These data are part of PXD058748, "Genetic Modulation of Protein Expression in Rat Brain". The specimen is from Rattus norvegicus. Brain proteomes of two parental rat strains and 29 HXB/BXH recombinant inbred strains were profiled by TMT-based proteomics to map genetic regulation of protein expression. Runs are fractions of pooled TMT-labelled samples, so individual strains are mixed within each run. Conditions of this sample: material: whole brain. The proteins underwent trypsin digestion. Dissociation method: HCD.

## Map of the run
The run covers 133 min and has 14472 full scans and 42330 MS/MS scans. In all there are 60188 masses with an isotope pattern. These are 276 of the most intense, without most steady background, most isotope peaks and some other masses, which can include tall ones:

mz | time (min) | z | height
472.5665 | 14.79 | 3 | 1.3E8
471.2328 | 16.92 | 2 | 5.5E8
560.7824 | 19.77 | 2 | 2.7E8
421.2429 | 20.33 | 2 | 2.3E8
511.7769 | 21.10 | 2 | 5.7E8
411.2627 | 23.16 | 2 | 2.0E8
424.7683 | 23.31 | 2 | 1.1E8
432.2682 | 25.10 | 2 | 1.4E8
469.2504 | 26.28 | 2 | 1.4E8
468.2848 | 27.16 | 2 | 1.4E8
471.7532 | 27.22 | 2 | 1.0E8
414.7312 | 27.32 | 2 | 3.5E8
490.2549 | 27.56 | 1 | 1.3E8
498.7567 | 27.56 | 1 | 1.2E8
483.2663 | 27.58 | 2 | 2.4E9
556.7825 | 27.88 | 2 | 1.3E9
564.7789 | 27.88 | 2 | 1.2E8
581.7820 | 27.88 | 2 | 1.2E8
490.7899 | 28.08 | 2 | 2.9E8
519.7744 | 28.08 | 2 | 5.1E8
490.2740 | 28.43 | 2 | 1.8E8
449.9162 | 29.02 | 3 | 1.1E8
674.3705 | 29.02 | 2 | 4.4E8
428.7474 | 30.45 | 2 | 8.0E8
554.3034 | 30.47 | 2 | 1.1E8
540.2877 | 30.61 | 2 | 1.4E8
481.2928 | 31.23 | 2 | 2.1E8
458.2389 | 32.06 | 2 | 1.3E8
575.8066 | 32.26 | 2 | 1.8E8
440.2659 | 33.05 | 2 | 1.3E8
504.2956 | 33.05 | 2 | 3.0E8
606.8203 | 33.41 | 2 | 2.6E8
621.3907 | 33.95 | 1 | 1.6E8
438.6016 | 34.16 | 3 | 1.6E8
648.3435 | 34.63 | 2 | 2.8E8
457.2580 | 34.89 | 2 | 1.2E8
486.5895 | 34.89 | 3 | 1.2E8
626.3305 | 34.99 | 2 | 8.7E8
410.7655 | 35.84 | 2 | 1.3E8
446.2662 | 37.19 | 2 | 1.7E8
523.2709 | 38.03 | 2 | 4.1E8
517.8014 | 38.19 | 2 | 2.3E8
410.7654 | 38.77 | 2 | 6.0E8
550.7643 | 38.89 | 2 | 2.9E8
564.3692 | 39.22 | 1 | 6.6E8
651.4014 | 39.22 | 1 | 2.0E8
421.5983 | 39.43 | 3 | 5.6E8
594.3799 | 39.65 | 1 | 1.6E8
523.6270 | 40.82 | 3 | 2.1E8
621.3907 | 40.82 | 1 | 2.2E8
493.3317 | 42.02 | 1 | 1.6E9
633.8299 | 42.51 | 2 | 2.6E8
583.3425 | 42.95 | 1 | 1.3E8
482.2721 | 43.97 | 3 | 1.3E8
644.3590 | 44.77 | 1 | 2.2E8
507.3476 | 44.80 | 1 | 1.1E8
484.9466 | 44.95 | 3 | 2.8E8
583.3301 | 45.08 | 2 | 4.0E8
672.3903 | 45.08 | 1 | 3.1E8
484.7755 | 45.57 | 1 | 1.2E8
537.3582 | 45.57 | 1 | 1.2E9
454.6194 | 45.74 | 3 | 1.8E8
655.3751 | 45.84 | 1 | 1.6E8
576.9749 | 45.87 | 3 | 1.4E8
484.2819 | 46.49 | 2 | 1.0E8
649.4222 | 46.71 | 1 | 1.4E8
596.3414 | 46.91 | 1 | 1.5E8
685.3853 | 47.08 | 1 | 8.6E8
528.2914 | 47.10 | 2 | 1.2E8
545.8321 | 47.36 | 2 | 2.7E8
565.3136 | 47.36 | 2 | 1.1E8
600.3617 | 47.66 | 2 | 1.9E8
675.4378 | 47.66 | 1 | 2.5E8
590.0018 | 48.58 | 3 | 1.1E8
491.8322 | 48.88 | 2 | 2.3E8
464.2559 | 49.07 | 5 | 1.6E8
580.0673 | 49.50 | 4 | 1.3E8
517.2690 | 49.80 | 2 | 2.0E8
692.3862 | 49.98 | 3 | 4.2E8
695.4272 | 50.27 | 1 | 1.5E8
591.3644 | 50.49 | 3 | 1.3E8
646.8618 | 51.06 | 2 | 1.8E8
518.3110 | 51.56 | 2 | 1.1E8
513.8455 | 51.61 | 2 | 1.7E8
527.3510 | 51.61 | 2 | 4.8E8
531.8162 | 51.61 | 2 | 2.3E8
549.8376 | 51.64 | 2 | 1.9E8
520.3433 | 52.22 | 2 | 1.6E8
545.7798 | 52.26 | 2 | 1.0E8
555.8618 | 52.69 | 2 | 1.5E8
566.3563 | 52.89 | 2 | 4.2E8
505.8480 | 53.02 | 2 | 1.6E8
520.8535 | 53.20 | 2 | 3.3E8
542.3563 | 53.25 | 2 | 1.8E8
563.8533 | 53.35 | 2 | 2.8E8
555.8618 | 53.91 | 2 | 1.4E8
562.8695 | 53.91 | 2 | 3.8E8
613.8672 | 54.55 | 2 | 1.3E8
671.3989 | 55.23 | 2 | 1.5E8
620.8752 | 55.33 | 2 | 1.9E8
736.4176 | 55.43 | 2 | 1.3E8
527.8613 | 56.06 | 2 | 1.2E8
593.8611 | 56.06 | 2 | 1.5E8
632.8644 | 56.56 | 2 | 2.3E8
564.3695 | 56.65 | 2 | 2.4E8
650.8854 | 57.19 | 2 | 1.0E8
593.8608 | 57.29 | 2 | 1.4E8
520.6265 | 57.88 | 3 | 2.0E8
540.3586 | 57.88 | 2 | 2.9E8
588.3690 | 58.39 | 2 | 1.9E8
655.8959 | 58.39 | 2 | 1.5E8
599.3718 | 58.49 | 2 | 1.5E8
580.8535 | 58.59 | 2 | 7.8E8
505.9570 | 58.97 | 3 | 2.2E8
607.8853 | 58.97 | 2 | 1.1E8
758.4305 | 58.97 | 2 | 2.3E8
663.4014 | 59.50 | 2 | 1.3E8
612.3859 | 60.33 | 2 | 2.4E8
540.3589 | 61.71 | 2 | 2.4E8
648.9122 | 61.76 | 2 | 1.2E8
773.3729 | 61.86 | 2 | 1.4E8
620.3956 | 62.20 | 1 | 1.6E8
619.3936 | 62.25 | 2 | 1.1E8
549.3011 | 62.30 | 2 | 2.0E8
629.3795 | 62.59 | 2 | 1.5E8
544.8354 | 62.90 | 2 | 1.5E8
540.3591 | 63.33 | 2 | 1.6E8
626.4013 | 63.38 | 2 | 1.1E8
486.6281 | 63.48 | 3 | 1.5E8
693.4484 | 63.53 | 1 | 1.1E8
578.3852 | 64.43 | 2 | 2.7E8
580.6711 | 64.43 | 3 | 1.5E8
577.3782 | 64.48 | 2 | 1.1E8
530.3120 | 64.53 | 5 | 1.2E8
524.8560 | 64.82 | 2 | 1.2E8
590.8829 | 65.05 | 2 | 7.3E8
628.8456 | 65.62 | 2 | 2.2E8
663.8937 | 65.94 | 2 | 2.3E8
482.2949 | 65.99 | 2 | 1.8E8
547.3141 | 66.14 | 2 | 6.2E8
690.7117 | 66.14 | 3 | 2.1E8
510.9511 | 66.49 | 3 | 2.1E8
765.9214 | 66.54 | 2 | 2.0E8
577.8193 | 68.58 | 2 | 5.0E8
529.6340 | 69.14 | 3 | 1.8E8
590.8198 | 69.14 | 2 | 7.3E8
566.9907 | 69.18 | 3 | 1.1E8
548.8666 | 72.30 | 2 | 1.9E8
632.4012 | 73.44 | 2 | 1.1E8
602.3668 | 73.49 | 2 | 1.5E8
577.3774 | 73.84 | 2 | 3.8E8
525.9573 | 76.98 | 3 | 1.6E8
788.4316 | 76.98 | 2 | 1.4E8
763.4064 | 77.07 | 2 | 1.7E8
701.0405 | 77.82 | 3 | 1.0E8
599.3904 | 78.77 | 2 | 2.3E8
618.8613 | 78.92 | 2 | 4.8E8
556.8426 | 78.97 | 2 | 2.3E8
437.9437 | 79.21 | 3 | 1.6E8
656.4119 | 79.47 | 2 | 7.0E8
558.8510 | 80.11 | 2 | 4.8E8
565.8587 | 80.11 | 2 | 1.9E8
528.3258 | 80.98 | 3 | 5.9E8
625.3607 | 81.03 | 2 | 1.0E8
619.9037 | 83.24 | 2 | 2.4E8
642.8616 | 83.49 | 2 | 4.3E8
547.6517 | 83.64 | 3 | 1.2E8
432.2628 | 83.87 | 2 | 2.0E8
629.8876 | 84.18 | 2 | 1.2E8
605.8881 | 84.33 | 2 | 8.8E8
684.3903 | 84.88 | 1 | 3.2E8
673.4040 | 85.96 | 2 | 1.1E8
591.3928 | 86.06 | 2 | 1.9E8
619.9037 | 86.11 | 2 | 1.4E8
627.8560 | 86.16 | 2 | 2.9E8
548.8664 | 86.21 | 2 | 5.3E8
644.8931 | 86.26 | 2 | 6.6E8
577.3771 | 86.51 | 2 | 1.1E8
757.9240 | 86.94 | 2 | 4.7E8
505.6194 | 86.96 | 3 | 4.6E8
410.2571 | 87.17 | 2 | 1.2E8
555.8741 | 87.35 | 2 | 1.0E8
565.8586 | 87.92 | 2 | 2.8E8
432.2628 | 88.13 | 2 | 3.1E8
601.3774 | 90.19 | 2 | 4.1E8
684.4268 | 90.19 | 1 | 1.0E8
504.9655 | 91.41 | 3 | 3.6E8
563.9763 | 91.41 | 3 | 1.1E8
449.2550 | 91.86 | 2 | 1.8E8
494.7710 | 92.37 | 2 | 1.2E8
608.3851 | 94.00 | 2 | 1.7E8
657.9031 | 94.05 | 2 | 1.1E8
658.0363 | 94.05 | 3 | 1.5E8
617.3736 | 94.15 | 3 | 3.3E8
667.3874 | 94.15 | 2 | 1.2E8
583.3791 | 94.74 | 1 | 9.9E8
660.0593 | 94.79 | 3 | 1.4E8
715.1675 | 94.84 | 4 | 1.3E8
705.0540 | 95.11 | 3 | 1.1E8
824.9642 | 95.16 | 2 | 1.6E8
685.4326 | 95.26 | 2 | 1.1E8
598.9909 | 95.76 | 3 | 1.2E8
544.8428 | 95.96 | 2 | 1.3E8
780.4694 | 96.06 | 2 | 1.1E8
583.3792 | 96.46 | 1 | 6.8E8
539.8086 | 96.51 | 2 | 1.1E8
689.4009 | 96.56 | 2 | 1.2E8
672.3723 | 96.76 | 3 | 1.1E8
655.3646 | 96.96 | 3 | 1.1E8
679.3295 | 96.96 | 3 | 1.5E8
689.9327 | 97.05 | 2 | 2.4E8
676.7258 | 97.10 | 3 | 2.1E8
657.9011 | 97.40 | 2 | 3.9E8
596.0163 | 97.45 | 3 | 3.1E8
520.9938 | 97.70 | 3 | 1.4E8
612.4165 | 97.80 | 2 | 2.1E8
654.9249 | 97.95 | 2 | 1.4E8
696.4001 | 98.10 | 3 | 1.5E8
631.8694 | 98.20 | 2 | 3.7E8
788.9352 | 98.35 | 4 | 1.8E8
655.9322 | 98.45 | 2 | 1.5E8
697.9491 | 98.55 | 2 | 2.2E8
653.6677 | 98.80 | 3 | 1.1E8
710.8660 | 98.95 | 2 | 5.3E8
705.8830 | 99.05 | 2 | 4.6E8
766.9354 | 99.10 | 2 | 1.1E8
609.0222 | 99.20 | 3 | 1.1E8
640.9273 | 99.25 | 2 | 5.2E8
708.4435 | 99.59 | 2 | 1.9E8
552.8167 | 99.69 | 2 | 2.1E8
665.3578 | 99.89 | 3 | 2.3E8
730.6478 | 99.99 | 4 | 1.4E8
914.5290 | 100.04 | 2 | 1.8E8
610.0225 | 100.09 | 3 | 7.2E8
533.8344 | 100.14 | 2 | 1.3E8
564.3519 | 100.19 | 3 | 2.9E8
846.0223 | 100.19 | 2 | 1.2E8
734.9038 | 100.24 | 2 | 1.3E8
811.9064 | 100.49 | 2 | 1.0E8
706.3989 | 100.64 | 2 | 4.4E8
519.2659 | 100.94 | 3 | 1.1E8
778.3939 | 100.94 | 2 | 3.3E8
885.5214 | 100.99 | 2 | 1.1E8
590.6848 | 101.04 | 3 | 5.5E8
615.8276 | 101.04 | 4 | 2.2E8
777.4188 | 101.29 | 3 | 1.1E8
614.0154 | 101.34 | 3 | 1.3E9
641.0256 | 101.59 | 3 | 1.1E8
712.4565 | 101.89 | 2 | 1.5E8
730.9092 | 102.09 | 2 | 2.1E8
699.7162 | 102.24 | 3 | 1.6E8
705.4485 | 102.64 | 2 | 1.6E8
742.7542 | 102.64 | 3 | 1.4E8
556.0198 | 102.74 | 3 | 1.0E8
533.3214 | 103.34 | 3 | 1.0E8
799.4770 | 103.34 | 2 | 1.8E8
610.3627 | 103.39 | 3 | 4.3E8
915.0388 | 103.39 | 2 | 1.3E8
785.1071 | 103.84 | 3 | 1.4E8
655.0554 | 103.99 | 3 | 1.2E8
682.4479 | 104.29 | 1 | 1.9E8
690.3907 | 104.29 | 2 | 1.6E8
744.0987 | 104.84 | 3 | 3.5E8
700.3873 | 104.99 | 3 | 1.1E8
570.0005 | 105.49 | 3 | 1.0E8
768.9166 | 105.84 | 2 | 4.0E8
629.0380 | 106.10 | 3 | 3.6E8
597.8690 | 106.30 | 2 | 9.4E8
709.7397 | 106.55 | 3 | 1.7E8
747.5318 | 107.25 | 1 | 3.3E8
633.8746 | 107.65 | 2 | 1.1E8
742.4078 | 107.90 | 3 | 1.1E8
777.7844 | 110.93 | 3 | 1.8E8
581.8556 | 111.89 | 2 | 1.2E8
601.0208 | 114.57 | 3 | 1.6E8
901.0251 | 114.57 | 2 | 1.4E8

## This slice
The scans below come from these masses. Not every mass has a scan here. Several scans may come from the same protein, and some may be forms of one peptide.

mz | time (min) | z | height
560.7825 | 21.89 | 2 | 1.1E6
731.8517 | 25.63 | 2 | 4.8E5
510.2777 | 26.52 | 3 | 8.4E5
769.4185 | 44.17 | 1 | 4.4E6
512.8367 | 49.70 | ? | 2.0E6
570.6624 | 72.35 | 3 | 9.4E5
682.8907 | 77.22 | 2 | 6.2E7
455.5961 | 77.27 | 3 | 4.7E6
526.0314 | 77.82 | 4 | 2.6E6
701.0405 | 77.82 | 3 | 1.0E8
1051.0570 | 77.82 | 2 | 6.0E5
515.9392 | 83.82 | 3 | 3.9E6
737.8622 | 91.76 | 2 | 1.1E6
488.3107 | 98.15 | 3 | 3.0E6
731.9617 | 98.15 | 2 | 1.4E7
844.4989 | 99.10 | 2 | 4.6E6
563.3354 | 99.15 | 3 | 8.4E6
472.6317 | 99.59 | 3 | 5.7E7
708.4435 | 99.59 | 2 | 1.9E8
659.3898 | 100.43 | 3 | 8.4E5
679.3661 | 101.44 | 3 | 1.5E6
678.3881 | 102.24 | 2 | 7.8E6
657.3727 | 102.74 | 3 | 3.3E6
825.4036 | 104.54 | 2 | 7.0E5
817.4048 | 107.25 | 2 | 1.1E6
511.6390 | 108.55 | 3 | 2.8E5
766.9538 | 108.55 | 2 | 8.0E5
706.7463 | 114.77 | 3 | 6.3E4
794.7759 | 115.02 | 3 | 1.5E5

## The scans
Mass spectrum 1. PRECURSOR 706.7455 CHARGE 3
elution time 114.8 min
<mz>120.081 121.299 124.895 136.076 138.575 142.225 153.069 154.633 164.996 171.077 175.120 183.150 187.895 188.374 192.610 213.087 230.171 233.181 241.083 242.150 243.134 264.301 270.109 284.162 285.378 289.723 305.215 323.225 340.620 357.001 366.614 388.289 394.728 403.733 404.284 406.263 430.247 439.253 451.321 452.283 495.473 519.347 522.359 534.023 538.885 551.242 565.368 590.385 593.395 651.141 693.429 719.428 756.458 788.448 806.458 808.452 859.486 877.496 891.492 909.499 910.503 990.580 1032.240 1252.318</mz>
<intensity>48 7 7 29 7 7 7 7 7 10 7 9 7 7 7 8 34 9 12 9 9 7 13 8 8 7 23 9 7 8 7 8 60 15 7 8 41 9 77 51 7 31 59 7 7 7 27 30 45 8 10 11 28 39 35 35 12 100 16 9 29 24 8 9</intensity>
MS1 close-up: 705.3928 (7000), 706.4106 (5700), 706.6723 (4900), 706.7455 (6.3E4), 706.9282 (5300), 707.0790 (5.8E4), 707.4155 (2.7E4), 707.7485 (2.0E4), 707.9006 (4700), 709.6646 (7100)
Sequence: [+304.2071]-TLAESALQMLYAAK[+304.2071] [confident, 99%]
Protein: Talin 2 (Tln2, D3ZA84)
Peak identities: imm Y (136.076), LQ internal (242.150), intact tag (305.215), b1 (406.263), y1 (451.321), b2 (519.347), y2 (522.359), b3 (590.385), y3 (593.395), b4 (719.428), y4 (756.458), b5-H2O (788.448), b5 (806.458), b6-H2O (859.486), b6 (877.496), b7 (990.580)

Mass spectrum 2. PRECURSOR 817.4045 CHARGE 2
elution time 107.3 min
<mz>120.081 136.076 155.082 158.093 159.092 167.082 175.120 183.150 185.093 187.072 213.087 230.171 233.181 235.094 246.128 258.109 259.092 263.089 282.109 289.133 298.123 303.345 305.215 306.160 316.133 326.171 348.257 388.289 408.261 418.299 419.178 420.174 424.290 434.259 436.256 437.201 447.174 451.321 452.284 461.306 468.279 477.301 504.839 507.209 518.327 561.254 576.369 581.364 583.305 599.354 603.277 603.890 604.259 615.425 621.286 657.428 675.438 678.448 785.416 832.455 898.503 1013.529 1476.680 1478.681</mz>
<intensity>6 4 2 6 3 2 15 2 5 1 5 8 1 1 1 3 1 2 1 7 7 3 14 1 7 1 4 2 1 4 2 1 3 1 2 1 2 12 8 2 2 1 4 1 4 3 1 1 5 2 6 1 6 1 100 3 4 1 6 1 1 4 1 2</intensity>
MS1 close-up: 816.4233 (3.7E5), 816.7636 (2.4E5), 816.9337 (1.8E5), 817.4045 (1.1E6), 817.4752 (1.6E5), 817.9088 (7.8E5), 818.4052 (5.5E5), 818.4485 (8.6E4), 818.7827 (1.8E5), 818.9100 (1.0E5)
Sequence: [+304.2071]-FFGEIDPSMMR [confident, 99%]
Protein: a variant or close relative of Voltage-dependent calcium channel subunit alpha-2/delta-1 (Cacna2d1, P54290)
Peak identities: imm F (120.081), y1-NH3 (158.093), PS-H2O internal (167.082), y1 (175.120), PS internal (185.093), GE internal (187.072), DP internal (213.087), MM-CO internal (235.094), MM internal (263.089), y2-NH3 (289.133), PSM-H2O internal (298.123), intact tag (305.215), y2 (306.160), PSM internal (316.133), IDP internal (326.171), y3-NH3 (420.174), a1 (424.290), y3 (437.201), PSMM internal (447.174), b1 (452.284), y4-NH3 (507.209), b2 (599.354), y5-H2O (603.277), y5-NH3 (604.259), y5 (621.286), b4 (785.416), b5 (898.503), b6 (1013.529)

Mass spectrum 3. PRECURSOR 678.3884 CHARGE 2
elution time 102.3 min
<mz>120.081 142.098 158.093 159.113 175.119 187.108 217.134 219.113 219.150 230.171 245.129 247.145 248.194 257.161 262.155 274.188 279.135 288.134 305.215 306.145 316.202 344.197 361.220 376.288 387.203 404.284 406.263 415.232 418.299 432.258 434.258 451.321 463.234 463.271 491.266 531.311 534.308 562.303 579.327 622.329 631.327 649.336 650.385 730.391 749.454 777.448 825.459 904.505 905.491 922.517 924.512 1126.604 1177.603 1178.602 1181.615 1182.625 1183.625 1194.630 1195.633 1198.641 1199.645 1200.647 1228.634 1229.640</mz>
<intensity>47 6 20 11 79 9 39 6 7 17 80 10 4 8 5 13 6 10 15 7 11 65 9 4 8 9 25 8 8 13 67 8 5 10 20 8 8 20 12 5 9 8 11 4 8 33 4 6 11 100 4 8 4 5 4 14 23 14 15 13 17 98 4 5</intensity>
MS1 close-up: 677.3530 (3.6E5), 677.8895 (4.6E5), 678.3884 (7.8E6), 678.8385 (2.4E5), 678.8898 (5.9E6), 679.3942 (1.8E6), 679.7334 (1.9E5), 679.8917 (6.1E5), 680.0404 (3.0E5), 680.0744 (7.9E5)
Sequence: [+304.2071]-EPFVFASVR [confident, 99%]
Protein: Neurochondrin (Ncdn, O35095)
Peak identities: imm F (120.081), y1-NH3 (158.093), SV-CO internal (159.113), y1 (175.119), SV internal (187.108), PF-CO internal (217.134), FA internal (219.113), FV-CO internal (219.150), PF internal (245.129), FV internal (247.145), y2-NH3 (257.161), y2 (274.188), FAS-H2O internal (288.134), intact tag (305.215), FAS internal (306.145), y3-NH3 (344.197), y3 (361.220), a1 (406.263), y4-NH3 (415.232), y4 (432.258), b1 (434.258), PFVF internal (491.266), b2 (531.311), y5-NH3 (562.303), y5 (579.327), PFVFAS internal (649.336), a3 (650.385), a4 (749.454), b4 (777.448), y7 (825.459), y8-H2O (904.505), y8-NH3 (905.491), y8 (922.517), b5 (924.512)

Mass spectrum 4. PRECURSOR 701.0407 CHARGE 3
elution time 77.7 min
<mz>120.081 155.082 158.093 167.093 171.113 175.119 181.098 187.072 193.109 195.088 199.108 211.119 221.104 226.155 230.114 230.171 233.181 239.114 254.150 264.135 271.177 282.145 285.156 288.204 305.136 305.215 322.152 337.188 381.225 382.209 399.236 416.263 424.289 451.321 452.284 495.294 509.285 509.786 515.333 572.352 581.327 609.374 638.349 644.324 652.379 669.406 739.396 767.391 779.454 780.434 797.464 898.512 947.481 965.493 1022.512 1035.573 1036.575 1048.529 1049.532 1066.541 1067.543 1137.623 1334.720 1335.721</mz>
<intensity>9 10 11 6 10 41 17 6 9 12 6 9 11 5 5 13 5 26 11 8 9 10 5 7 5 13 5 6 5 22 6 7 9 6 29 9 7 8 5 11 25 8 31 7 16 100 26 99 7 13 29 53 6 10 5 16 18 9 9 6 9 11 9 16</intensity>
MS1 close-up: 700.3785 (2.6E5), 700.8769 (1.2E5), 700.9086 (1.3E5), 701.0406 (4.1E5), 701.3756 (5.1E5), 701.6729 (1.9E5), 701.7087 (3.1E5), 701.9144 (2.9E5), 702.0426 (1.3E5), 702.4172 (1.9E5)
Sequence: [+304.2071]-FEGEPTTHTQPGVQLR [confident, 99%]
Protein: Septin (Septin6, A0A8I6AA08)
Peak identities: imm F (120.081), PG internal (155.082), y1-NH3 (158.093), PT-CO internal (171.113), y1 (175.119), PT-H2O internal (181.098), EG internal (187.072), PT internal (199.108), TH-CO internal (211.119), TH-H2O internal (221.104), TQ internal (230.114), TH internal (239.114), PGV internal (254.150), y2-NH3 (271.177), GVQ internal (285.156), y2 (288.204), intact tag (305.215), QPGV internal (382.209), y7²⁺ (399.236), y3 (416.263), a1 (424.289), b1 (452.284), PGVQL internal (495.294), y9-H2O²⁺ (509.285), y9-H2O²⁺ isotope (509.786), y4 (515.333), y5 (572.352), b2 (581.327), b3 (638.349), y6-NH3 (652.379), y6 (669.406), a4 (739.396), b4 (767.391), y7-NH3 (780.434), y7 (797.464), y8 (898.512), b6-H2O (947.481), b6 (965.493), y9 (1035.573), y9 isotope (1036.575), b7-H2O (1048.529), b7-H2O isotope (1049.532), b7 (1066.541), y12 (1334.720)

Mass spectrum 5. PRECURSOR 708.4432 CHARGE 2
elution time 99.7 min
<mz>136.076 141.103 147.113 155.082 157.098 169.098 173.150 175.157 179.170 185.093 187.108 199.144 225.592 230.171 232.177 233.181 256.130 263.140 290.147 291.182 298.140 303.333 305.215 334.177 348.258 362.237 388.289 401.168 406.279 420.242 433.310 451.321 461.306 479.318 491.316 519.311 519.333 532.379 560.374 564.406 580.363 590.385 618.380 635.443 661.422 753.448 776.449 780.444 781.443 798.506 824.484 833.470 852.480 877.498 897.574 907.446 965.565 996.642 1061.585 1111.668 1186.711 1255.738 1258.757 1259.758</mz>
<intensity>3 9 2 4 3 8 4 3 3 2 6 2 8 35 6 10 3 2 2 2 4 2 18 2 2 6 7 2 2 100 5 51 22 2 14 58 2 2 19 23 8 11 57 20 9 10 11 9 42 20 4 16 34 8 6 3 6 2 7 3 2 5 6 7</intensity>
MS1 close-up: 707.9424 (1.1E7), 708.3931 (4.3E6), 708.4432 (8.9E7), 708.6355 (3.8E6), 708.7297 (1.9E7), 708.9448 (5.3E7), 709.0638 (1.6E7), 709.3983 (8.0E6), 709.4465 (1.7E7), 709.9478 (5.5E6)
Sequence: [+304.2071]-DVVYALK[+304.2071] [confident, 99%]
Protein: Histone H4 (H4c2, P62804)
Peak identities: imm Y (136.076), VV internal (199.144), VY internal (263.140), intact tag (305.215), VYA internal (334.177), b1 (420.242), y1-H2O (433.310), y1 (451.321), a2 (491.316), b2 (519.311), y2 (564.406), a3 (590.385), b3 (618.380), y3 (635.443), a4 (753.448), b4 (781.443), y4 (798.506), a5 (824.484), b5 (852.480), y5 (897.574), b6 (965.565), y6 (996.642)

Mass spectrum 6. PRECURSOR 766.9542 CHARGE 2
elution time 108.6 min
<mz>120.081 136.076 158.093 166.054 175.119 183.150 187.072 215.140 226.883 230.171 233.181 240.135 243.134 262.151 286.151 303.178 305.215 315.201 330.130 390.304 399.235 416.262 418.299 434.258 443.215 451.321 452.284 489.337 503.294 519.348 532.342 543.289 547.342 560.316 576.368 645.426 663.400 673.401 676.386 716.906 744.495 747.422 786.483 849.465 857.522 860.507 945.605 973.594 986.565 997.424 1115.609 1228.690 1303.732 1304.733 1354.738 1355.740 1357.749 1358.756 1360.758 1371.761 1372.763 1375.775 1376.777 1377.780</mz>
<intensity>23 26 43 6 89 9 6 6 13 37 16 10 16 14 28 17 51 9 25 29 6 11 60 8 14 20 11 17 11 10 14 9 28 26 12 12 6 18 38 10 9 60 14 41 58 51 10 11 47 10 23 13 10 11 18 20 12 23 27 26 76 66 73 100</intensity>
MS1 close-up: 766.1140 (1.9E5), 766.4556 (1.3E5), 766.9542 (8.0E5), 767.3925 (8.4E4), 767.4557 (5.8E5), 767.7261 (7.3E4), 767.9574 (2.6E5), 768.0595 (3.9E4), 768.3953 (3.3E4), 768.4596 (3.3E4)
Sequence: [+304.2071]-LEEAILGSIGAR [confident, 99%]
Protein: Dedicator of cytokinesis 7 (Dock7, A0A8I6ACL2)
Peak identities: y1-NH3 (158.093), y1 (175.119), y3-NH3 (286.151), y3 (303.178), intact tag (305.215), EEA internal (330.130), a1 (390.304), y4-NH3 (399.235), y4 (416.262), b1 (418.299), EEAI internal (443.215), y5 (503.294), a2 (519.348), y6-NH3 (543.289), b2 (547.342), y6 (560.316), y7 (673.401), b3 (676.386), b4 (747.422), y8 (786.483), y9 (857.522), b5 (860.507), b6 (973.594), y10 (986.565), y11 (1115.609)

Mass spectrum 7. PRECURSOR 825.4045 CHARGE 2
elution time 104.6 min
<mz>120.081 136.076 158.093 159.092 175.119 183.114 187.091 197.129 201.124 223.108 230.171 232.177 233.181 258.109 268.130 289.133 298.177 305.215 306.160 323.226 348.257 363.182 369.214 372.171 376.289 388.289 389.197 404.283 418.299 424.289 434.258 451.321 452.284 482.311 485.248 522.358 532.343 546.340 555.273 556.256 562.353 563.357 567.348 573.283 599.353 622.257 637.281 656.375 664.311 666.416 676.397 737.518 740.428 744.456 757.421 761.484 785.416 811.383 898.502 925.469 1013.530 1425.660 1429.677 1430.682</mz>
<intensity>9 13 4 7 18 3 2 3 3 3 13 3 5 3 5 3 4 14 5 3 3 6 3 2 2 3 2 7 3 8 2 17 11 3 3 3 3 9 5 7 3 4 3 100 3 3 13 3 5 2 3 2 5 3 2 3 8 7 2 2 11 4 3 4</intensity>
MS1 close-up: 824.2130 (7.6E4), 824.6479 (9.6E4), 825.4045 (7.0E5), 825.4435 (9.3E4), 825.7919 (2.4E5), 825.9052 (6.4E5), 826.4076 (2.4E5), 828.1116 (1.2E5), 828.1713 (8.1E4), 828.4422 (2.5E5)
Relative to scan 2, this peptide measures about 16.00 Da heavier. Shared peaks include scan 2's b1, b2, b4, b5, b6, y1 and y2. Shifted by that mass: scan 2's y5 to 637.281.
Sequence: [+304.2071]-FFGEIDPSM[+15.9949]MR [confident, 98%]
Protein: a variant or close relative of Voltage-dependent calcium channel subunit alpha-2/delta-1 (Cacna2d1, P54290)
Peak identities: imm F (120.081), y1-NH3 (158.093), y1 (175.119), y2-NH3 (289.133), intact tag (305.215), y2 (306.160), y3-CH4SO (389.197), a1 (424.289), b1 (452.284), y5-CH4SO (573.283), b2 (599.353), y5 (637.281), b3 (656.375), a4 (757.421), b4 (785.416), b5 (898.502), b6 (1013.530)

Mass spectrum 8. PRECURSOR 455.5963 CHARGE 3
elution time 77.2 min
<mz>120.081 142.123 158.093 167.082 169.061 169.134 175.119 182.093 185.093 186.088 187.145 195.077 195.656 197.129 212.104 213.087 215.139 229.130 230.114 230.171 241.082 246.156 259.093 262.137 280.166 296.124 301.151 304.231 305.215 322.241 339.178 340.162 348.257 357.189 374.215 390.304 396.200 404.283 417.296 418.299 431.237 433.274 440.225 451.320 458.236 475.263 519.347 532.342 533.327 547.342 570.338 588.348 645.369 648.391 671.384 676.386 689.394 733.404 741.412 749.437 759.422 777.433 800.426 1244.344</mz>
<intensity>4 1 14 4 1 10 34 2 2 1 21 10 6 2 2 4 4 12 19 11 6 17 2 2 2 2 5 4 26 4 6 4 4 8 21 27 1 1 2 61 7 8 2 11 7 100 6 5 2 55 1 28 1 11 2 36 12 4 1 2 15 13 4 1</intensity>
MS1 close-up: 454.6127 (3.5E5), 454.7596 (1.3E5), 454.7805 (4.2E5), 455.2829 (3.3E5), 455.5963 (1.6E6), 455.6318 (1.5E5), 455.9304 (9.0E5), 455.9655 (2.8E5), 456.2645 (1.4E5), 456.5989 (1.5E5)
Sequence: [+304.2071]-IEETITQAR [confident, 99%]
Protein: Voltage-dependent calcium channel subunit alpha-2/delta-1 (Cacna2d1, P54290)
Peak identities: y1-NH3 (158.093), y1 (175.119), TI-CO internal (187.145), TI-H2O internal (197.129), TQ-H2O internal (212.104), TI internal (215.139), y2-NH3 (229.130), TQ internal (230.114), EE-H2O internal (241.082), y2 (246.156), EE internal (259.093), TQA internal (301.151), intact tag (305.215), y3-NH3 (357.189), y3 (374.215), a1 (390.304), b1 (418.299), y4-NH3 (458.236), y4 (475.263), a2 (519.347), b2 (547.342), y5-H2O (570.338), y5 (588.348), a3 (648.391), y6-H2O (671.384), b3 (676.386), y6 (689.394), a4 (749.437), b4-H2O (759.422), b4 (777.433), y7-H2O (800.426)

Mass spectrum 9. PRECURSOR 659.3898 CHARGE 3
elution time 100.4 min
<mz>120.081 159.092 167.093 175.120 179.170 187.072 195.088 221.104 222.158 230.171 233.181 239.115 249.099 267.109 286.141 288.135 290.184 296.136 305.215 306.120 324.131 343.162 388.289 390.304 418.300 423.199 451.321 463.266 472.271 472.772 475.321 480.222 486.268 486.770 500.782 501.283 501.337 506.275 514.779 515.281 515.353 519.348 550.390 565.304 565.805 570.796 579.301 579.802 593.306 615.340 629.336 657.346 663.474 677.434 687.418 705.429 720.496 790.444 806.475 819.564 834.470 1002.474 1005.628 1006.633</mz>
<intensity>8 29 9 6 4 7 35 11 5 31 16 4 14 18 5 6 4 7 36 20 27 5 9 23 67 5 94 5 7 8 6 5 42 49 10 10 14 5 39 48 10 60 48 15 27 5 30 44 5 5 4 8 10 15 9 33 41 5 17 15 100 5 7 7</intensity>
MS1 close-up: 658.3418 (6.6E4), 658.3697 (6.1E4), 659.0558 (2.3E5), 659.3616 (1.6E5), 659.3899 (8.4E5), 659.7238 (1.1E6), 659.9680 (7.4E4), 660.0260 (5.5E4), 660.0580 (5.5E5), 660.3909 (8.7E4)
Sequence: [+304.2071]-ITWEHGEVGLVK[+304.2071] [confident, 99%]
Protein: Semaphorin-4D (Sema4d, A0A8I6G5Q1)
Peak identities: imm W (159.092), HG-CO internal (167.093), GE internal (187.072), HG internal (195.088), EH-CO internal (239.115), EH-H2O internal (249.099), EH internal (267.109), GEV internal (286.141), TW internal (288.135), intact tag (305.215), EHG-H2O internal (306.120), EHG internal (324.131), GEVG internal (343.162), a1 (390.304), b1 (418.300), HGEV internal (423.199), y1 (451.321), b5²⁺ (486.268), b5²⁺ isotope (486.770), b2-H2O (501.337), b6²⁺ (514.779), b6²⁺ isotope (515.281), b2 (519.348), y2 (550.390), b7²⁺ (579.301), b9²⁺ (657.346), y3 (663.474), a3 (677.434), b3-H2O (687.418), b3 (705.429), y4 (720.496), a4 (806.475), y5 (819.564), b4 (834.470), y7 (1005.628), y7 isotope (1006.633)

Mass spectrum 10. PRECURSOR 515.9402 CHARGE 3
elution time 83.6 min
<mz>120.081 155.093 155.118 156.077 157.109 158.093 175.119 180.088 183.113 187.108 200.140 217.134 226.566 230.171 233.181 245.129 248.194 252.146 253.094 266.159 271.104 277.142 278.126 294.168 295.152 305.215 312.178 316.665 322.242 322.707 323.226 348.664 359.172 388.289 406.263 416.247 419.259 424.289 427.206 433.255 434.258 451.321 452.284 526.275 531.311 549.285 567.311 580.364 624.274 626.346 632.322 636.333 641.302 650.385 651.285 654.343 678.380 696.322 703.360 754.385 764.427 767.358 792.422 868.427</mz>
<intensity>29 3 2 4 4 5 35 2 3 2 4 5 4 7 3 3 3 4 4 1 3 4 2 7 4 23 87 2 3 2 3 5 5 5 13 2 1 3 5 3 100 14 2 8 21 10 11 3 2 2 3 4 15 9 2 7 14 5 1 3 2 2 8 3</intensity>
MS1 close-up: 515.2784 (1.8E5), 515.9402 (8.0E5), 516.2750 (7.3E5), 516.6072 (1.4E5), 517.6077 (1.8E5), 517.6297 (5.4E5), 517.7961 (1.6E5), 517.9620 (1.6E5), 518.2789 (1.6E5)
Sequence: [+304.2071]-EPFNIDVDHR [confident, 99%]
Protein: Contactin associated protein 2 (Cntnap2, A0A8I6GH02)
Peak identities: imm F (120.081), y1-H2O (157.109), y1-NH3 (158.093), y1 (175.119), PF-CO internal (217.134), PF internal (245.129), DH internal (253.094), y2-H2O (294.168), y2-NH3 (295.152), intact tag (305.215), y2 (312.178), PFN internal (359.172), a1 (406.263), y3 (427.206), b1 (434.258), y4 (526.275), b2 (531.311), y5-NH3 (624.274), y5 (641.302), a3 (650.385), b3 (678.380), y6 (754.385), a4 (764.427), b4 (792.422), y7 (868.427)

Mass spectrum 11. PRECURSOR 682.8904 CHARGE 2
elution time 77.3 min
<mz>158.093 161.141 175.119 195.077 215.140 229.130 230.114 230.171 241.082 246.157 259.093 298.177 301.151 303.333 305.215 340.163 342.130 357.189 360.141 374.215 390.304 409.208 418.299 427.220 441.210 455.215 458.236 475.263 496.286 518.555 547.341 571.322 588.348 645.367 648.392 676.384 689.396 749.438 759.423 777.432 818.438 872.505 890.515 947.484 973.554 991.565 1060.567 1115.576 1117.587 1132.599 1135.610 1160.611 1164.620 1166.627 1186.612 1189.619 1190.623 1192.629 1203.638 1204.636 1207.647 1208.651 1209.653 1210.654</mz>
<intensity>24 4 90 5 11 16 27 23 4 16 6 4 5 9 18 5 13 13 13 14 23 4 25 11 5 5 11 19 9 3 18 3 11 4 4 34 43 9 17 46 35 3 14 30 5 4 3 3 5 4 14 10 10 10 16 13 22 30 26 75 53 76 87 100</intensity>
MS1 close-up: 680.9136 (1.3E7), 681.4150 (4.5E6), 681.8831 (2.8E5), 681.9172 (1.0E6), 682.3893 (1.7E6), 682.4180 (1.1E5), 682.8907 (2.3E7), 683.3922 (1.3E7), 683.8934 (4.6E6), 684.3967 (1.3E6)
Same neutral mass as scan 8, in a different charge state and at about the same time. Shared peaks include scan 8's b3, b4, y1, y2, y3, y4, y5 and y6.
Sequence: [+304.2071]-IEETITQAR [confident, 99%]
Protein: Voltage-dependent calcium channel subunit alpha-2/delta-1 (Cacna2d1, P54290)
Peak identities: y1-NH3 (158.093), y1 (175.119), TI internal (215.140), y2-NH3 (229.130), TQ internal (230.114), EE-H2O internal (241.082), y2 (246.157), EE internal (259.093), TQA internal (301.151), intact tag (305.215), EET-H2O internal (342.130), y3-NH3 (357.189), EET internal (360.141), y3 (374.215), a1 (390.304), b1 (418.299), y4-NH3 (458.236), y4 (475.263), b2 (547.341), y5-NH3 (571.322), y5 (588.348), a3 (648.392), b3 (676.384), y6 (689.396), a4 (749.438), b4-H2O (759.423), b4 (777.432), y7 (818.438), b5-H2O (872.505), b5 (890.515), y8 (947.484), b6-H2O (973.554), b6 (991.565)

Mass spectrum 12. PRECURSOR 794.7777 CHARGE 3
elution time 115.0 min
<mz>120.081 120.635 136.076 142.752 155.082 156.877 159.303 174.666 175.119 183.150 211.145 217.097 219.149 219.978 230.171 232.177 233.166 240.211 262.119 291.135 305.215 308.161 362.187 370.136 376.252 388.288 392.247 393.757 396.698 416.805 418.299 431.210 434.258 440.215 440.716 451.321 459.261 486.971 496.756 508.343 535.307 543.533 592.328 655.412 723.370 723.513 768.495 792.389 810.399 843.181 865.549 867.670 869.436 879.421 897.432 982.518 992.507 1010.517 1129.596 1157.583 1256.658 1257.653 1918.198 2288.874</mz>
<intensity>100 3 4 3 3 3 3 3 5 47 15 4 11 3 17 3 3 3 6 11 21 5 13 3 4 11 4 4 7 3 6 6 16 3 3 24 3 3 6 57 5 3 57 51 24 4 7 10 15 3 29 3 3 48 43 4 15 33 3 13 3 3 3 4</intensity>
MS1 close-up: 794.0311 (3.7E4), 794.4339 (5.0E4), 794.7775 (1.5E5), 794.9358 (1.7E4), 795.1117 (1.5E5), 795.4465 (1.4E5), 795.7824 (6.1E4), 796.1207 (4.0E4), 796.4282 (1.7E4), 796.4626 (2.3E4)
Sequence: [+304.2071]-ETGMSSLFVFNPIFGK[+304.2071] [confident, 99%]
Protein: ER membrane protein complex subunit 1 (Emc1, A0A8I5ZYA8)
Peak identities: imm F (120.081), PI-CO internal (183.150), PI internal (211.145), FN internal (262.119), intact tag (305.215), b1 (434.258), y1 (451.321), y2 (508.343), b2 (535.307), b3 (592.328), y3 (655.412), b4 (723.370), y4 (768.495), b5-H2O (792.389), b5 (810.399), y5 (865.549), a6 (869.436), b6-H2O (879.421), b6 (897.432), a7 (982.518), b7-H2O (992.507), b7 (1010.517), a8 (1129.596), b8 (1157.583), b9 (1256.658), b9 isotope (1257.653)

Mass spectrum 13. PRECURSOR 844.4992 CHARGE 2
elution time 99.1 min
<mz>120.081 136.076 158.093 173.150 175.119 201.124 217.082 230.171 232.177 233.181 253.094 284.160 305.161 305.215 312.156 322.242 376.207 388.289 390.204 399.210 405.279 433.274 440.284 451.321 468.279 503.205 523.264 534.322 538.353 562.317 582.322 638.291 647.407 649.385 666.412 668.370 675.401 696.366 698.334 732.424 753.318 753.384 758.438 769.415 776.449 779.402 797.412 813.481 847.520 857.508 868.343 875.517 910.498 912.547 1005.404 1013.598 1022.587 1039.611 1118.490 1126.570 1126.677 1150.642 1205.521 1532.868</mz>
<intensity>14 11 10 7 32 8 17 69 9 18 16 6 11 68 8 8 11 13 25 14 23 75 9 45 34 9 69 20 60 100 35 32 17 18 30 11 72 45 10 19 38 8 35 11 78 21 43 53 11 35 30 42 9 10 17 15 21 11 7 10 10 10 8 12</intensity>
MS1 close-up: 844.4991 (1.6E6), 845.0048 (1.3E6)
Sequence: [+304.2071]-QELTVFQSK[+304.2071] [confident, 99%]
Protein: Talin 2 (Tln2, D3ZA84)
Peak identities: imm F (120.081), TV internal (201.124), intact tag (305.215), a1 (405.279), b1 (433.274), y1 (451.321), a2 (534.322), y2 (538.353), b2 (562.317), a3 (647.407), y3-NH3 (649.385), y3 (666.412), b3 (675.401), b4-H2O (758.438), b4 (776.449), y4 (813.481), a5 (847.520), b5-H2O (857.508), b5 (875.517), y5 (912.547), y6 (1013.598), b6 (1022.587), y7 (1126.677), b7 (1150.642)

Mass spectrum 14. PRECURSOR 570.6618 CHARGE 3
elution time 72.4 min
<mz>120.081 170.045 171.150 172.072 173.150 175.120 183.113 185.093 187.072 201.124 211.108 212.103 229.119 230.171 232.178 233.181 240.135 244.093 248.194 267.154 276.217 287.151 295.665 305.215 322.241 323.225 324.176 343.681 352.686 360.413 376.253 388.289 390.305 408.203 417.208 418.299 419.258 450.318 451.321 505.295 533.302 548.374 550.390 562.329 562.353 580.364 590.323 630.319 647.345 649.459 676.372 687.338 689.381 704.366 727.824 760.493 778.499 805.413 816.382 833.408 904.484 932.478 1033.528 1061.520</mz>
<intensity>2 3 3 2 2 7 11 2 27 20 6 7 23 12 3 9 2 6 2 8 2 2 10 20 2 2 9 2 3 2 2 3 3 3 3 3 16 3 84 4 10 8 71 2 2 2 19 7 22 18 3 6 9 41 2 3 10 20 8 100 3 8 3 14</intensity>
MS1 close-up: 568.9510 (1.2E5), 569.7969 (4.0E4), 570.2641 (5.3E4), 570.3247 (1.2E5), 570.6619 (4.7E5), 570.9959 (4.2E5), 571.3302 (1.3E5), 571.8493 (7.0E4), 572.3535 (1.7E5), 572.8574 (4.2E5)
Sequence: [+304.2071]-NNGGGEVEVVK[+304.2071] [confident, 99%]
Protein: N-myc (and STAT) interactor (Nmi, F1LQS0)
Peak identities: NG internal (172.072), GE internal (187.072), EV-CO internal (201.124), EV-H2O internal (211.108), EV internal (229.119), GGE internal (244.093), intact tag (305.215), b1 (419.258), y1 (451.321), b2 (533.302), y2 (550.390), a3 (562.329), b3 (590.323), b4-NH3 (630.319), b4 (647.345), y3 (649.459), a5 (676.372), b5-NH3 (687.338), b5 (704.366), y4-H2O (760.493), y4 (778.499), a6 (805.413), b6-NH3 (816.382), b6 (833.408), a7 (904.484), b7 (932.478), a8 (1033.528), b8 (1061.520)

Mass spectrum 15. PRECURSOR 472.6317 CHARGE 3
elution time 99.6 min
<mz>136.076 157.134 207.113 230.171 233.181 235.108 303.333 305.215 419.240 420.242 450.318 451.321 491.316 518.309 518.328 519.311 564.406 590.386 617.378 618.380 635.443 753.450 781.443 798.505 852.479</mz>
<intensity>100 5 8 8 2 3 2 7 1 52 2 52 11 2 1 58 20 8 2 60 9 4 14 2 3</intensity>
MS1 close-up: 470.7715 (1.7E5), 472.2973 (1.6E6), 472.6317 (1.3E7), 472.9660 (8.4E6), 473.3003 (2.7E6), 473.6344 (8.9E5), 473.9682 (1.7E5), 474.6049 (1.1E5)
Same neutral mass as scan 5, at another charge and at about the same time. The peaks in common include scan 5's b2, b3, b4, b5, y1, y2, y3 and y4.
Sequence: [+304.2071]-DVVYALK[+304.2071] [confident, 99%]
Protein: Histone H4 (H4c2, P62804)
Peak identities: imm Y (136.076), YA-CO internal (207.113), YA internal (235.108), intact tag (305.215), b1 (420.242), y1 (451.321), a2 (491.316), b2 (519.311), y2 (564.406), a3 (590.386), b3 (618.380), y3 (635.443), a4 (753.450), b4 (781.443), y4 (798.505), b5 (852.479)

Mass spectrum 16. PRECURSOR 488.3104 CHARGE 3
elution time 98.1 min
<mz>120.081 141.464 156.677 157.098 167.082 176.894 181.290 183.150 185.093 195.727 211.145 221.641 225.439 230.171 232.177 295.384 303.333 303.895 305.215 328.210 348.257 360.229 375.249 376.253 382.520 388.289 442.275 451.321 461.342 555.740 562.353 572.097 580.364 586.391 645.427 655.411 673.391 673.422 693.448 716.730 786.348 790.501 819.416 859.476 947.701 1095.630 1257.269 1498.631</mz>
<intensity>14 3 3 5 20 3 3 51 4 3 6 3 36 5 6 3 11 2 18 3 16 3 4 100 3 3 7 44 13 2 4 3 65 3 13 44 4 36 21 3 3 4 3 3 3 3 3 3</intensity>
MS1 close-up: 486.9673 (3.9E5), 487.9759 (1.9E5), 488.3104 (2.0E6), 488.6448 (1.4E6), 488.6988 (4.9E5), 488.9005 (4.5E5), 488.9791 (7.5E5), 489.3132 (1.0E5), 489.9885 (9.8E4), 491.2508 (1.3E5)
Sequence: [+304.2071]-ALPSPIEK[+304.2071] [confident, 99%]
Protein: Ig gamma-2B chain C region (Igh-1a, P20761)
Peak identities: PS-CO internal (157.098), PS-H2O internal (167.082), LP-CO internal (183.150), PS internal (185.093), LP internal (211.145), intact tag (305.215), a1 (348.257), b1 (376.253), y1 (451.321), a2 (461.342), y2-H2O (562.353), y2 (580.364), b3 (586.391), a4 (645.427), b4-H2O (655.411), b4 (673.422), y3 (693.448), y4 (790.501)

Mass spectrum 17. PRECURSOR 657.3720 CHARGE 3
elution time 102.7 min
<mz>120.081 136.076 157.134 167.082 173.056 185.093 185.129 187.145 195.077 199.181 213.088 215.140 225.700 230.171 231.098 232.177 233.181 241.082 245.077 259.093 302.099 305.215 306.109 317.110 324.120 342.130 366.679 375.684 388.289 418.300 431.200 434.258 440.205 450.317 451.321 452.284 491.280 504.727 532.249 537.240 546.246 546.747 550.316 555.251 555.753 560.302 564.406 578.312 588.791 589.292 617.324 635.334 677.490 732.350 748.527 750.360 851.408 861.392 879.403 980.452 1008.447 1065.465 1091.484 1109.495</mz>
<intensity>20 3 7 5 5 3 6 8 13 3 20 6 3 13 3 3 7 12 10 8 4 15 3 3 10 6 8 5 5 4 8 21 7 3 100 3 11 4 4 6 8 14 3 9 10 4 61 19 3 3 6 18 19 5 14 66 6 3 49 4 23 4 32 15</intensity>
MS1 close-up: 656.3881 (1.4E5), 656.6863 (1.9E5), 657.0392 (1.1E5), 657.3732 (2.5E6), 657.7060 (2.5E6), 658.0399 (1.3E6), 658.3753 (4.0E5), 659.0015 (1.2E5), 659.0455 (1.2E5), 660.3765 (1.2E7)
Sequence: [+304.2071]-EGSGDEETLALLK[+304.2071] [confident, 99%]
Protein: HECT domain E3 ubiquitin protein ligase 4 (Hectd4, A0A8I5ZZM0)
Peak identities: LA-CO internal (157.134), GD internal (173.056), LA internal (185.129), TL-CO internal (187.145), ET-H2O internal (213.088), TL internal (215.140), ET internal (231.098), EE-H2O internal (241.082), DE internal (245.077), EE internal (259.093), GDE internal (302.099), intact tag (305.215), GSGD internal (317.110), b1 (434.258), y1 (451.321), b2 (491.280), a3 (550.316), b3-H2O (560.302), y2 (564.406), b3 (578.312), b4-H2O (617.324), b4 (635.334), y3 (677.490), b5-H2O (732.350), y4 (748.527), b5 (750.360), a6 (851.408), b6-H2O (861.392), b6 (879.403), a7 (980.452), b7 (1008.447), b8-H2O (1091.484), b8 (1109.495)

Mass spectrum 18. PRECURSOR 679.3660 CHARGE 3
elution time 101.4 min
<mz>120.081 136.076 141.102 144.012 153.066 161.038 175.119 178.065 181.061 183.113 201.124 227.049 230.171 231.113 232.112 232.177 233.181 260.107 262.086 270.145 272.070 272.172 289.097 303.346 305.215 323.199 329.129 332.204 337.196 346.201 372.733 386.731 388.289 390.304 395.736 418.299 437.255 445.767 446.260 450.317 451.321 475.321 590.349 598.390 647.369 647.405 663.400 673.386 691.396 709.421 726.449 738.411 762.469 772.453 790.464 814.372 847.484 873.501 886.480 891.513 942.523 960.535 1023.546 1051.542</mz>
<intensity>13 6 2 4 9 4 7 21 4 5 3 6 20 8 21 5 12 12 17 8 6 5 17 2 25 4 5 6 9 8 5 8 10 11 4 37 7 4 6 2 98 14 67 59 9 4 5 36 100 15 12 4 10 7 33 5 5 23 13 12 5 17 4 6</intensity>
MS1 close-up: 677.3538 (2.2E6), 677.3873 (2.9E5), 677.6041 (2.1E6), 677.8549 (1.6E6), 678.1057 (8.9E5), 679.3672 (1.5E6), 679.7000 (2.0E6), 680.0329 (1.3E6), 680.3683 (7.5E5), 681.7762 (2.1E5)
Sequence: [+304.2071]-IGDTVTC[+57.0215]VC[+57.0215]QFK[+304.2071] [confident, 99%]
Protein: Transmembrane protein with EGF-like and two follistatin-like domains 2 (Tmeff2, A0A8I6GGQ4)
Peak identities: imm F (120.081), TV-H2O internal (183.113), TV internal (201.124), C[+57.0215]V-CO internal (232.112), C[+57.0215]V internal (260.107), TC[+57.0215] internal (262.086), C[+57.0215]Q internal (289.097), intact tag (305.215), a1 (390.304), b1 (418.299), y1 (451.321), b2 (475.321), b3 (590.349), y2 (598.390), a4 (663.400), b4-H2O (673.386), b4 (691.396), y3-NH3 (709.421), y3 (726.449), a5 (762.469), b5-H2O (772.453), b5 (790.464), b6-H2O (873.501), y4 (886.480), b6 (891.513), a7 (1023.546), b7 (1051.542)

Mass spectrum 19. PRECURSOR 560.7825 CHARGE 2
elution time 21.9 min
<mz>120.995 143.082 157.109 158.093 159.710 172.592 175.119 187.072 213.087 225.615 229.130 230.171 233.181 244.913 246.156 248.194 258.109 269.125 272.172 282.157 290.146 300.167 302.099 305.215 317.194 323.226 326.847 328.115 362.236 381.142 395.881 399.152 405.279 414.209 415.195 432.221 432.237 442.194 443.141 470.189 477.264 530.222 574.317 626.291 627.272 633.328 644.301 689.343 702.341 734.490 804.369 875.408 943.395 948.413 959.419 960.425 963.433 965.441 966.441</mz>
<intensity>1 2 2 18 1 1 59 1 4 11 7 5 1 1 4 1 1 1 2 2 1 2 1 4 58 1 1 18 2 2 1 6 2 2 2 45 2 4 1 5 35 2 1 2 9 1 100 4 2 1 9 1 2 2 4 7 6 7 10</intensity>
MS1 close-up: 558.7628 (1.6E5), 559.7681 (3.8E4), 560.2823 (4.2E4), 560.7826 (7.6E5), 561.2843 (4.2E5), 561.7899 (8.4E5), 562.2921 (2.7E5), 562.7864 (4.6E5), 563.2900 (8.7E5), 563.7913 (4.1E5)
Sequence: [+304.2071]-GDPDDAAR [confident, 99%]
Protein: Neurochondrin (Ncdn, O35095)
Peak identities: AA internal (143.082), y1-H2O (157.109), y1-NH3 (158.093), y1 (175.119), DA internal (187.072), DP internal (213.087), y2-NH3 (229.130), y2 (246.156), DAA internal (258.109), y3-NH3 (300.167), DDA internal (302.099), intact tag (305.215), y3 (317.194), DPD internal (328.115), b1 (362.236), PDDA internal (399.152), y4-H2O (414.209), y4-NH3 (415.195), y4 (432.221), DPDD internal (443.141), PDDAA internal (470.189), b2 (477.264), y5-NH3 (530.222), b3 (574.317), y6-H2O (626.291), y6-NH3 (627.272), y6 (644.301), b4 (689.343), b5 (804.369), b6 (875.408)

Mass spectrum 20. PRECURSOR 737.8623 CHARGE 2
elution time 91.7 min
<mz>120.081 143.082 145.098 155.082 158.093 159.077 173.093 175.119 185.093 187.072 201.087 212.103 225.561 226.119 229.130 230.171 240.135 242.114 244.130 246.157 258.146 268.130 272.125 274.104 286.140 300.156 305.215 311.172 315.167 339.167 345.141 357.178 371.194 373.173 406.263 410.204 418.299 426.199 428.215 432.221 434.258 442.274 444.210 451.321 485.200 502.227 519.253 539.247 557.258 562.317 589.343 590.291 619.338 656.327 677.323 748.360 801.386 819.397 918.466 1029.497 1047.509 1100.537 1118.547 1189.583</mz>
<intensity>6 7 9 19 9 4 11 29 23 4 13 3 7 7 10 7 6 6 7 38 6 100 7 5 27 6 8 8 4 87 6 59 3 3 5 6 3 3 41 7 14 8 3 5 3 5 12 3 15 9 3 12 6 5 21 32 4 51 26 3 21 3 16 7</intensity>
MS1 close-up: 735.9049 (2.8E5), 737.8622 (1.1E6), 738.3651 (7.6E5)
Sequence: [+42.0106]-AATAAEVAASASGEAR [confident, 99%]
Protein: Hypoxia inducible factor 1 subunit alpha inhibitor (Hif1an, B0BNG5)
Peak identities: AA internal (143.082), AT-CO internal (145.098), AT-H2O internal (155.082), y1-NH3 (158.093), AS internal (159.077), AT internal (173.093), y1 (175.119), b2 (185.093), GE internal (187.072), AE internal (201.087), ATA-H2O internal (226.119), y2-NH3 (229.130), ATA internal (244.130), y2 (246.157), a3 (258.146), b3-H2O (268.130), AAE internal (272.125), SGE internal (274.104), b3 (286.140), AEV internal (300.156), ATAA internal (315.167), b4-H2O (339.167), ASGE internal (345.141), b4 (357.178), AAEV internal (371.194), TAAE internal (373.173), y9²⁺ (410.204), b5 (428.215), y4 (432.221), y5-NH3 (502.227), y5 (519.253), b6-H2O (539.247), b6 (557.258), y6 (590.291), b7 (656.327), y7 (677.323), y8 (748.360), y9-H2O (801.386), y9 (819.397), y10 (918.466), y11-H2O (1029.497), y11 (1047.509), y12 (1118.547), y13 (1189.583)

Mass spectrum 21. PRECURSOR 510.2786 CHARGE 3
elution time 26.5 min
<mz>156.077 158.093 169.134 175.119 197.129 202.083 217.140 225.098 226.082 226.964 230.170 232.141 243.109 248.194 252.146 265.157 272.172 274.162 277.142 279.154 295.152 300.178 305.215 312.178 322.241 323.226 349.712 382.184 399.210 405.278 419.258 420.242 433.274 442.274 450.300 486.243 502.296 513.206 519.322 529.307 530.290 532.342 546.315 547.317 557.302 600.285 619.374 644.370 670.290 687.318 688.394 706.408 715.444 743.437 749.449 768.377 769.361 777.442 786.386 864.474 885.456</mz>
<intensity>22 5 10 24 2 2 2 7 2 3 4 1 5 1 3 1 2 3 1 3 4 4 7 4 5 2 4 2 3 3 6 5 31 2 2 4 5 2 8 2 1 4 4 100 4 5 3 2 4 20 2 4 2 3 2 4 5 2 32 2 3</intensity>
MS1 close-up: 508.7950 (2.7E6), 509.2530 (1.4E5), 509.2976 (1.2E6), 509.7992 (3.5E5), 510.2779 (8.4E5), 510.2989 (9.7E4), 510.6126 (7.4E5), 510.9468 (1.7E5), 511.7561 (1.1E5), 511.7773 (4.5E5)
Sequence: [+304.2071]-QNPVVSNSSHR [confident, 99%]
Protein: Target of myb1 homolog (Chicken), isoform CRA_a (Tom1, A6JY95)
Peak identities: y1-NH3 (158.093), PV-CO internal (169.134), y1 (175.119), PV internal (197.129), SN internal (202.083), SH internal (225.098), y2-NH3 (295.152), intact tag (305.215), y2 (312.178), y3-NH3 (382.184), y3 (399.210), a1 (405.278), b1 (433.274), y4 (486.243), a2 (519.322), b2-H2O (529.307), b2-NH3 (530.290), b2 (547.317), y5 (600.285), b3 (644.370), y6-NH3 (670.290), y6 (687.318), a4 (715.444), b4 (743.437), y7-H2O (768.377), y7-NH3 (769.361), y7 (786.386), y8 (885.456)

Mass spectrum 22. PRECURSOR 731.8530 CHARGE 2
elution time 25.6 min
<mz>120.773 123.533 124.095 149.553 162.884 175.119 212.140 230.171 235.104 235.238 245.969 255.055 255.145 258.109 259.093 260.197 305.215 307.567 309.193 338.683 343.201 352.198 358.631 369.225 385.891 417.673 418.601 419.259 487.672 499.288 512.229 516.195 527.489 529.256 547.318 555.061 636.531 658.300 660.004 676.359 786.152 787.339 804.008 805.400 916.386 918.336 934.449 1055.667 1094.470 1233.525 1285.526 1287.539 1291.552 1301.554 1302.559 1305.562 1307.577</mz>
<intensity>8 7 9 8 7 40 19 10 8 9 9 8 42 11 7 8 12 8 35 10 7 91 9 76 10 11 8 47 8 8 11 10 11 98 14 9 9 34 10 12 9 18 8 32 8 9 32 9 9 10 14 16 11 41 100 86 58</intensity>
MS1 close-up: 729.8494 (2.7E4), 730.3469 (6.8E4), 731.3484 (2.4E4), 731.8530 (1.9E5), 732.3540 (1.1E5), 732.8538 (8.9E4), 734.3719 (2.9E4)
Sequence: [+304.2071]-NQEEEC[+57.0215]PPR [confident, 99%]
Protein: Nedd4 family interacting protein 2 (Ndfip2, A0A8I6G338)
Peak identities: y1 (175.119), y2-NH3 (255.145), QE internal (258.109), EE internal (259.093), intact tag (305.215), y3-NH3 (352.198), y3 (369.225), b1 (419.259), y4-NH3 (512.229), QEEE internal (516.195), y4 (529.256), b2 (547.318), y5 (658.300), b3 (676.359), y6 (787.339), b4 (805.400), y7 (916.386), b5 (934.449), b6 (1094.470)

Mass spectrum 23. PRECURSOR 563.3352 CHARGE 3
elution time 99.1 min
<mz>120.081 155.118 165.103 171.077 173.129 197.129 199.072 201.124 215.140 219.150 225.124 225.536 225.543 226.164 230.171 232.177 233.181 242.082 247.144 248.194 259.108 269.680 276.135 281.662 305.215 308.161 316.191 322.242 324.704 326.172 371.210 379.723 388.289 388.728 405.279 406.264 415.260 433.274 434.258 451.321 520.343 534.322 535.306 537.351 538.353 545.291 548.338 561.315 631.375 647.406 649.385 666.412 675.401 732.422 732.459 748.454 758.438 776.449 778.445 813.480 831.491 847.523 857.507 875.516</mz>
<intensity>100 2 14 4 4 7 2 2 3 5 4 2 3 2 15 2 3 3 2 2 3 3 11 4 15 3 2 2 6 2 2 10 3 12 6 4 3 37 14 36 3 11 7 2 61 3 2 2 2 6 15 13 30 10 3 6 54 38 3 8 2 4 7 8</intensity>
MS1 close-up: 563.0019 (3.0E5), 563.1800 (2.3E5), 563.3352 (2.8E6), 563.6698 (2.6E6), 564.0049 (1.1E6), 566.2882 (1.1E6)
The same neutral mass as scan 13, in a different charge state and at about the same time. Recurring here: that scan's b1, b3, b4, b5, y1, y2, y3 and y4.
Sequence: [+304.2071]-QELTVFQSK[+304.2071] [confident, 99%]
Protein: Talin 2 (Tln2, D3ZA84)
Peak identities: imm F (120.081), TV-CO internal (173.129), LT-H2O internal (197.129), TV internal (201.124), LT internal (215.140), VF-CO internal (219.150), y1²⁺ (226.164), VF internal (247.144), y2²⁺ (269.680), FQ internal (276.135), intact tag (305.215), y3-H2O²⁺ (324.704), a1 (405.279), b1 (433.274), y1 (451.321), y2-H2O (520.343), a2 (534.322), y2 (538.353), b2-NH3 (545.291), a3 (647.406), y3-NH3 (649.385), y3 (666.412), b3 (675.401), a4 (748.454), b4-H2O (758.438), b4 (776.449), y4 (813.480), a5 (847.523), b5-H2O (857.507), b5 (875.516)

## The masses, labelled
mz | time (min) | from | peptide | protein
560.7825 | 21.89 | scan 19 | [+304.2071]-GDPDDAAR | Ncdn
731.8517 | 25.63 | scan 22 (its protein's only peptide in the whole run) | [+304.2071]-NQEEEC[+57.0215]PPR | Ndfip2 (rests on one peptide)
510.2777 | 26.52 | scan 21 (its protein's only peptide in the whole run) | [+304.2071]-QNPVVSNSSHR | Tom1 (rests on one peptide)
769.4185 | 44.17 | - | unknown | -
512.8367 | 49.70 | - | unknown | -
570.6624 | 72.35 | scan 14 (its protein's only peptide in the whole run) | [+304.2071]-NNGGGEVEVVK[+304.2071] | Nmi (rests on one peptide)
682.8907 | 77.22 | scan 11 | [+304.2071]-IEETITQAR | Cacna2d1
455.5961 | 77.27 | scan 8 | [+304.2071]-IEETITQAR | Cacna2d1
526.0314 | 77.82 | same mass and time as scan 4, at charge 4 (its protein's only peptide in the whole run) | [+304.2071]-FEGEPTTHTQPGVQLR | Septin6 (rests on one peptide)
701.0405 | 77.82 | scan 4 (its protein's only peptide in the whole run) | [+304.2071]-FEGEPTTHTQPGVQLR | Septin6 (rests on one peptide)
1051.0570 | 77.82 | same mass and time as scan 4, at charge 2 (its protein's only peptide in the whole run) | [+304.2071]-FEGEPTTHTQPGVQLR | Septin6 (rests on one peptide)
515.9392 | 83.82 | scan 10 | [+304.2071]-EPFNIDVDHR | Cntnap2
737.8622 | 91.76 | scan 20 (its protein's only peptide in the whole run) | [+42.0106]-AATAAEVAASASGEAR | Hif1an (rests on one peptide)
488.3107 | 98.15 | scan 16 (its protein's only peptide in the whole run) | [+304.2071]-ALPSPIEK[+304.2071] | Igh-1a (rests on one peptide)
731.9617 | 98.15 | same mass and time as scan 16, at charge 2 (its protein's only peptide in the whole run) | [+304.2071]-ALPSPIEK[+304.2071] | Igh-1a (rests on one peptide)
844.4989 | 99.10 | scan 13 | [+304.2071]-QELTVFQSK[+304.2071] | Tln2
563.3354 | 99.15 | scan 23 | [+304.2071]-QELTVFQSK[+304.2071] | Tln2
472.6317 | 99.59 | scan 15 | [+304.2071]-DVVYALK[+304.2071] | H4c2
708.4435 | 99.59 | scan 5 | [+304.2071]-DVVYALK[+304.2071] | H4c2
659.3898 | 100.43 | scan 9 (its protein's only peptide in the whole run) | [+304.2071]-ITWEHGEVGLVK[+304.2071] | Sema4d (rests on one peptide)
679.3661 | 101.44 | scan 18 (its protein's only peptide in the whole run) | [+304.2071]-IGDTVTC[+57.0215]VC[+57.0215]QFK[+304.2071] | Tmeff2 (rests on one peptide)
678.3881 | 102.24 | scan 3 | [+304.2071]-EPFVFASVR | Ncdn
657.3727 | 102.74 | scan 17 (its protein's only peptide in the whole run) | [+304.2071]-EGSGDEETLALLK[+304.2071] | Hectd4 (rests on one peptide)
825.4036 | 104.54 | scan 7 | [+304.2071]-FFGEIDPSM[+15.9949]MR | a variant or close relative of Cacna2d1
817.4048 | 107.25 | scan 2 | [+304.2071]-FFGEIDPSMMR | a variant or close relative of Cacna2d1
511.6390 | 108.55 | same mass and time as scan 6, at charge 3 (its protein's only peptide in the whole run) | [+304.2071]-LEEAILGSIGAR | Dock7 (rests on one peptide)
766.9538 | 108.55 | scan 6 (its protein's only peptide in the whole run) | [+304.2071]-LEEAILGSIGAR | Dock7 (rests on one peptide)
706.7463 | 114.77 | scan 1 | [+304.2071]-TLAESALQMLYAAK[+304.2071] | Tln2
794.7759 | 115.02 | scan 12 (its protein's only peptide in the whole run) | [+304.2071]-ETGMSSLFVFNPIFGK[+304.2071] | Emc1 (rests on one peptide)

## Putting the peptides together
- Scans 1, 13 and 23: 2 peptides of Talin 2 (Tln2, D3ZA84). These scans cover residues 1771-1784 and 2158-2166 of its 2559 residues.
- Scans 2, 7, 8 and 11: 2 peptides of Voltage-dependent calcium channel subunit alpha-2/delta-1 (Cacna2d1, P54290) or of its close relatives.
- Scans 3 and 19: 2 peptides of Neurochondrin (Ncdn, O35095). These scans cover residues 141-148 and 389-397 of its 729 residues.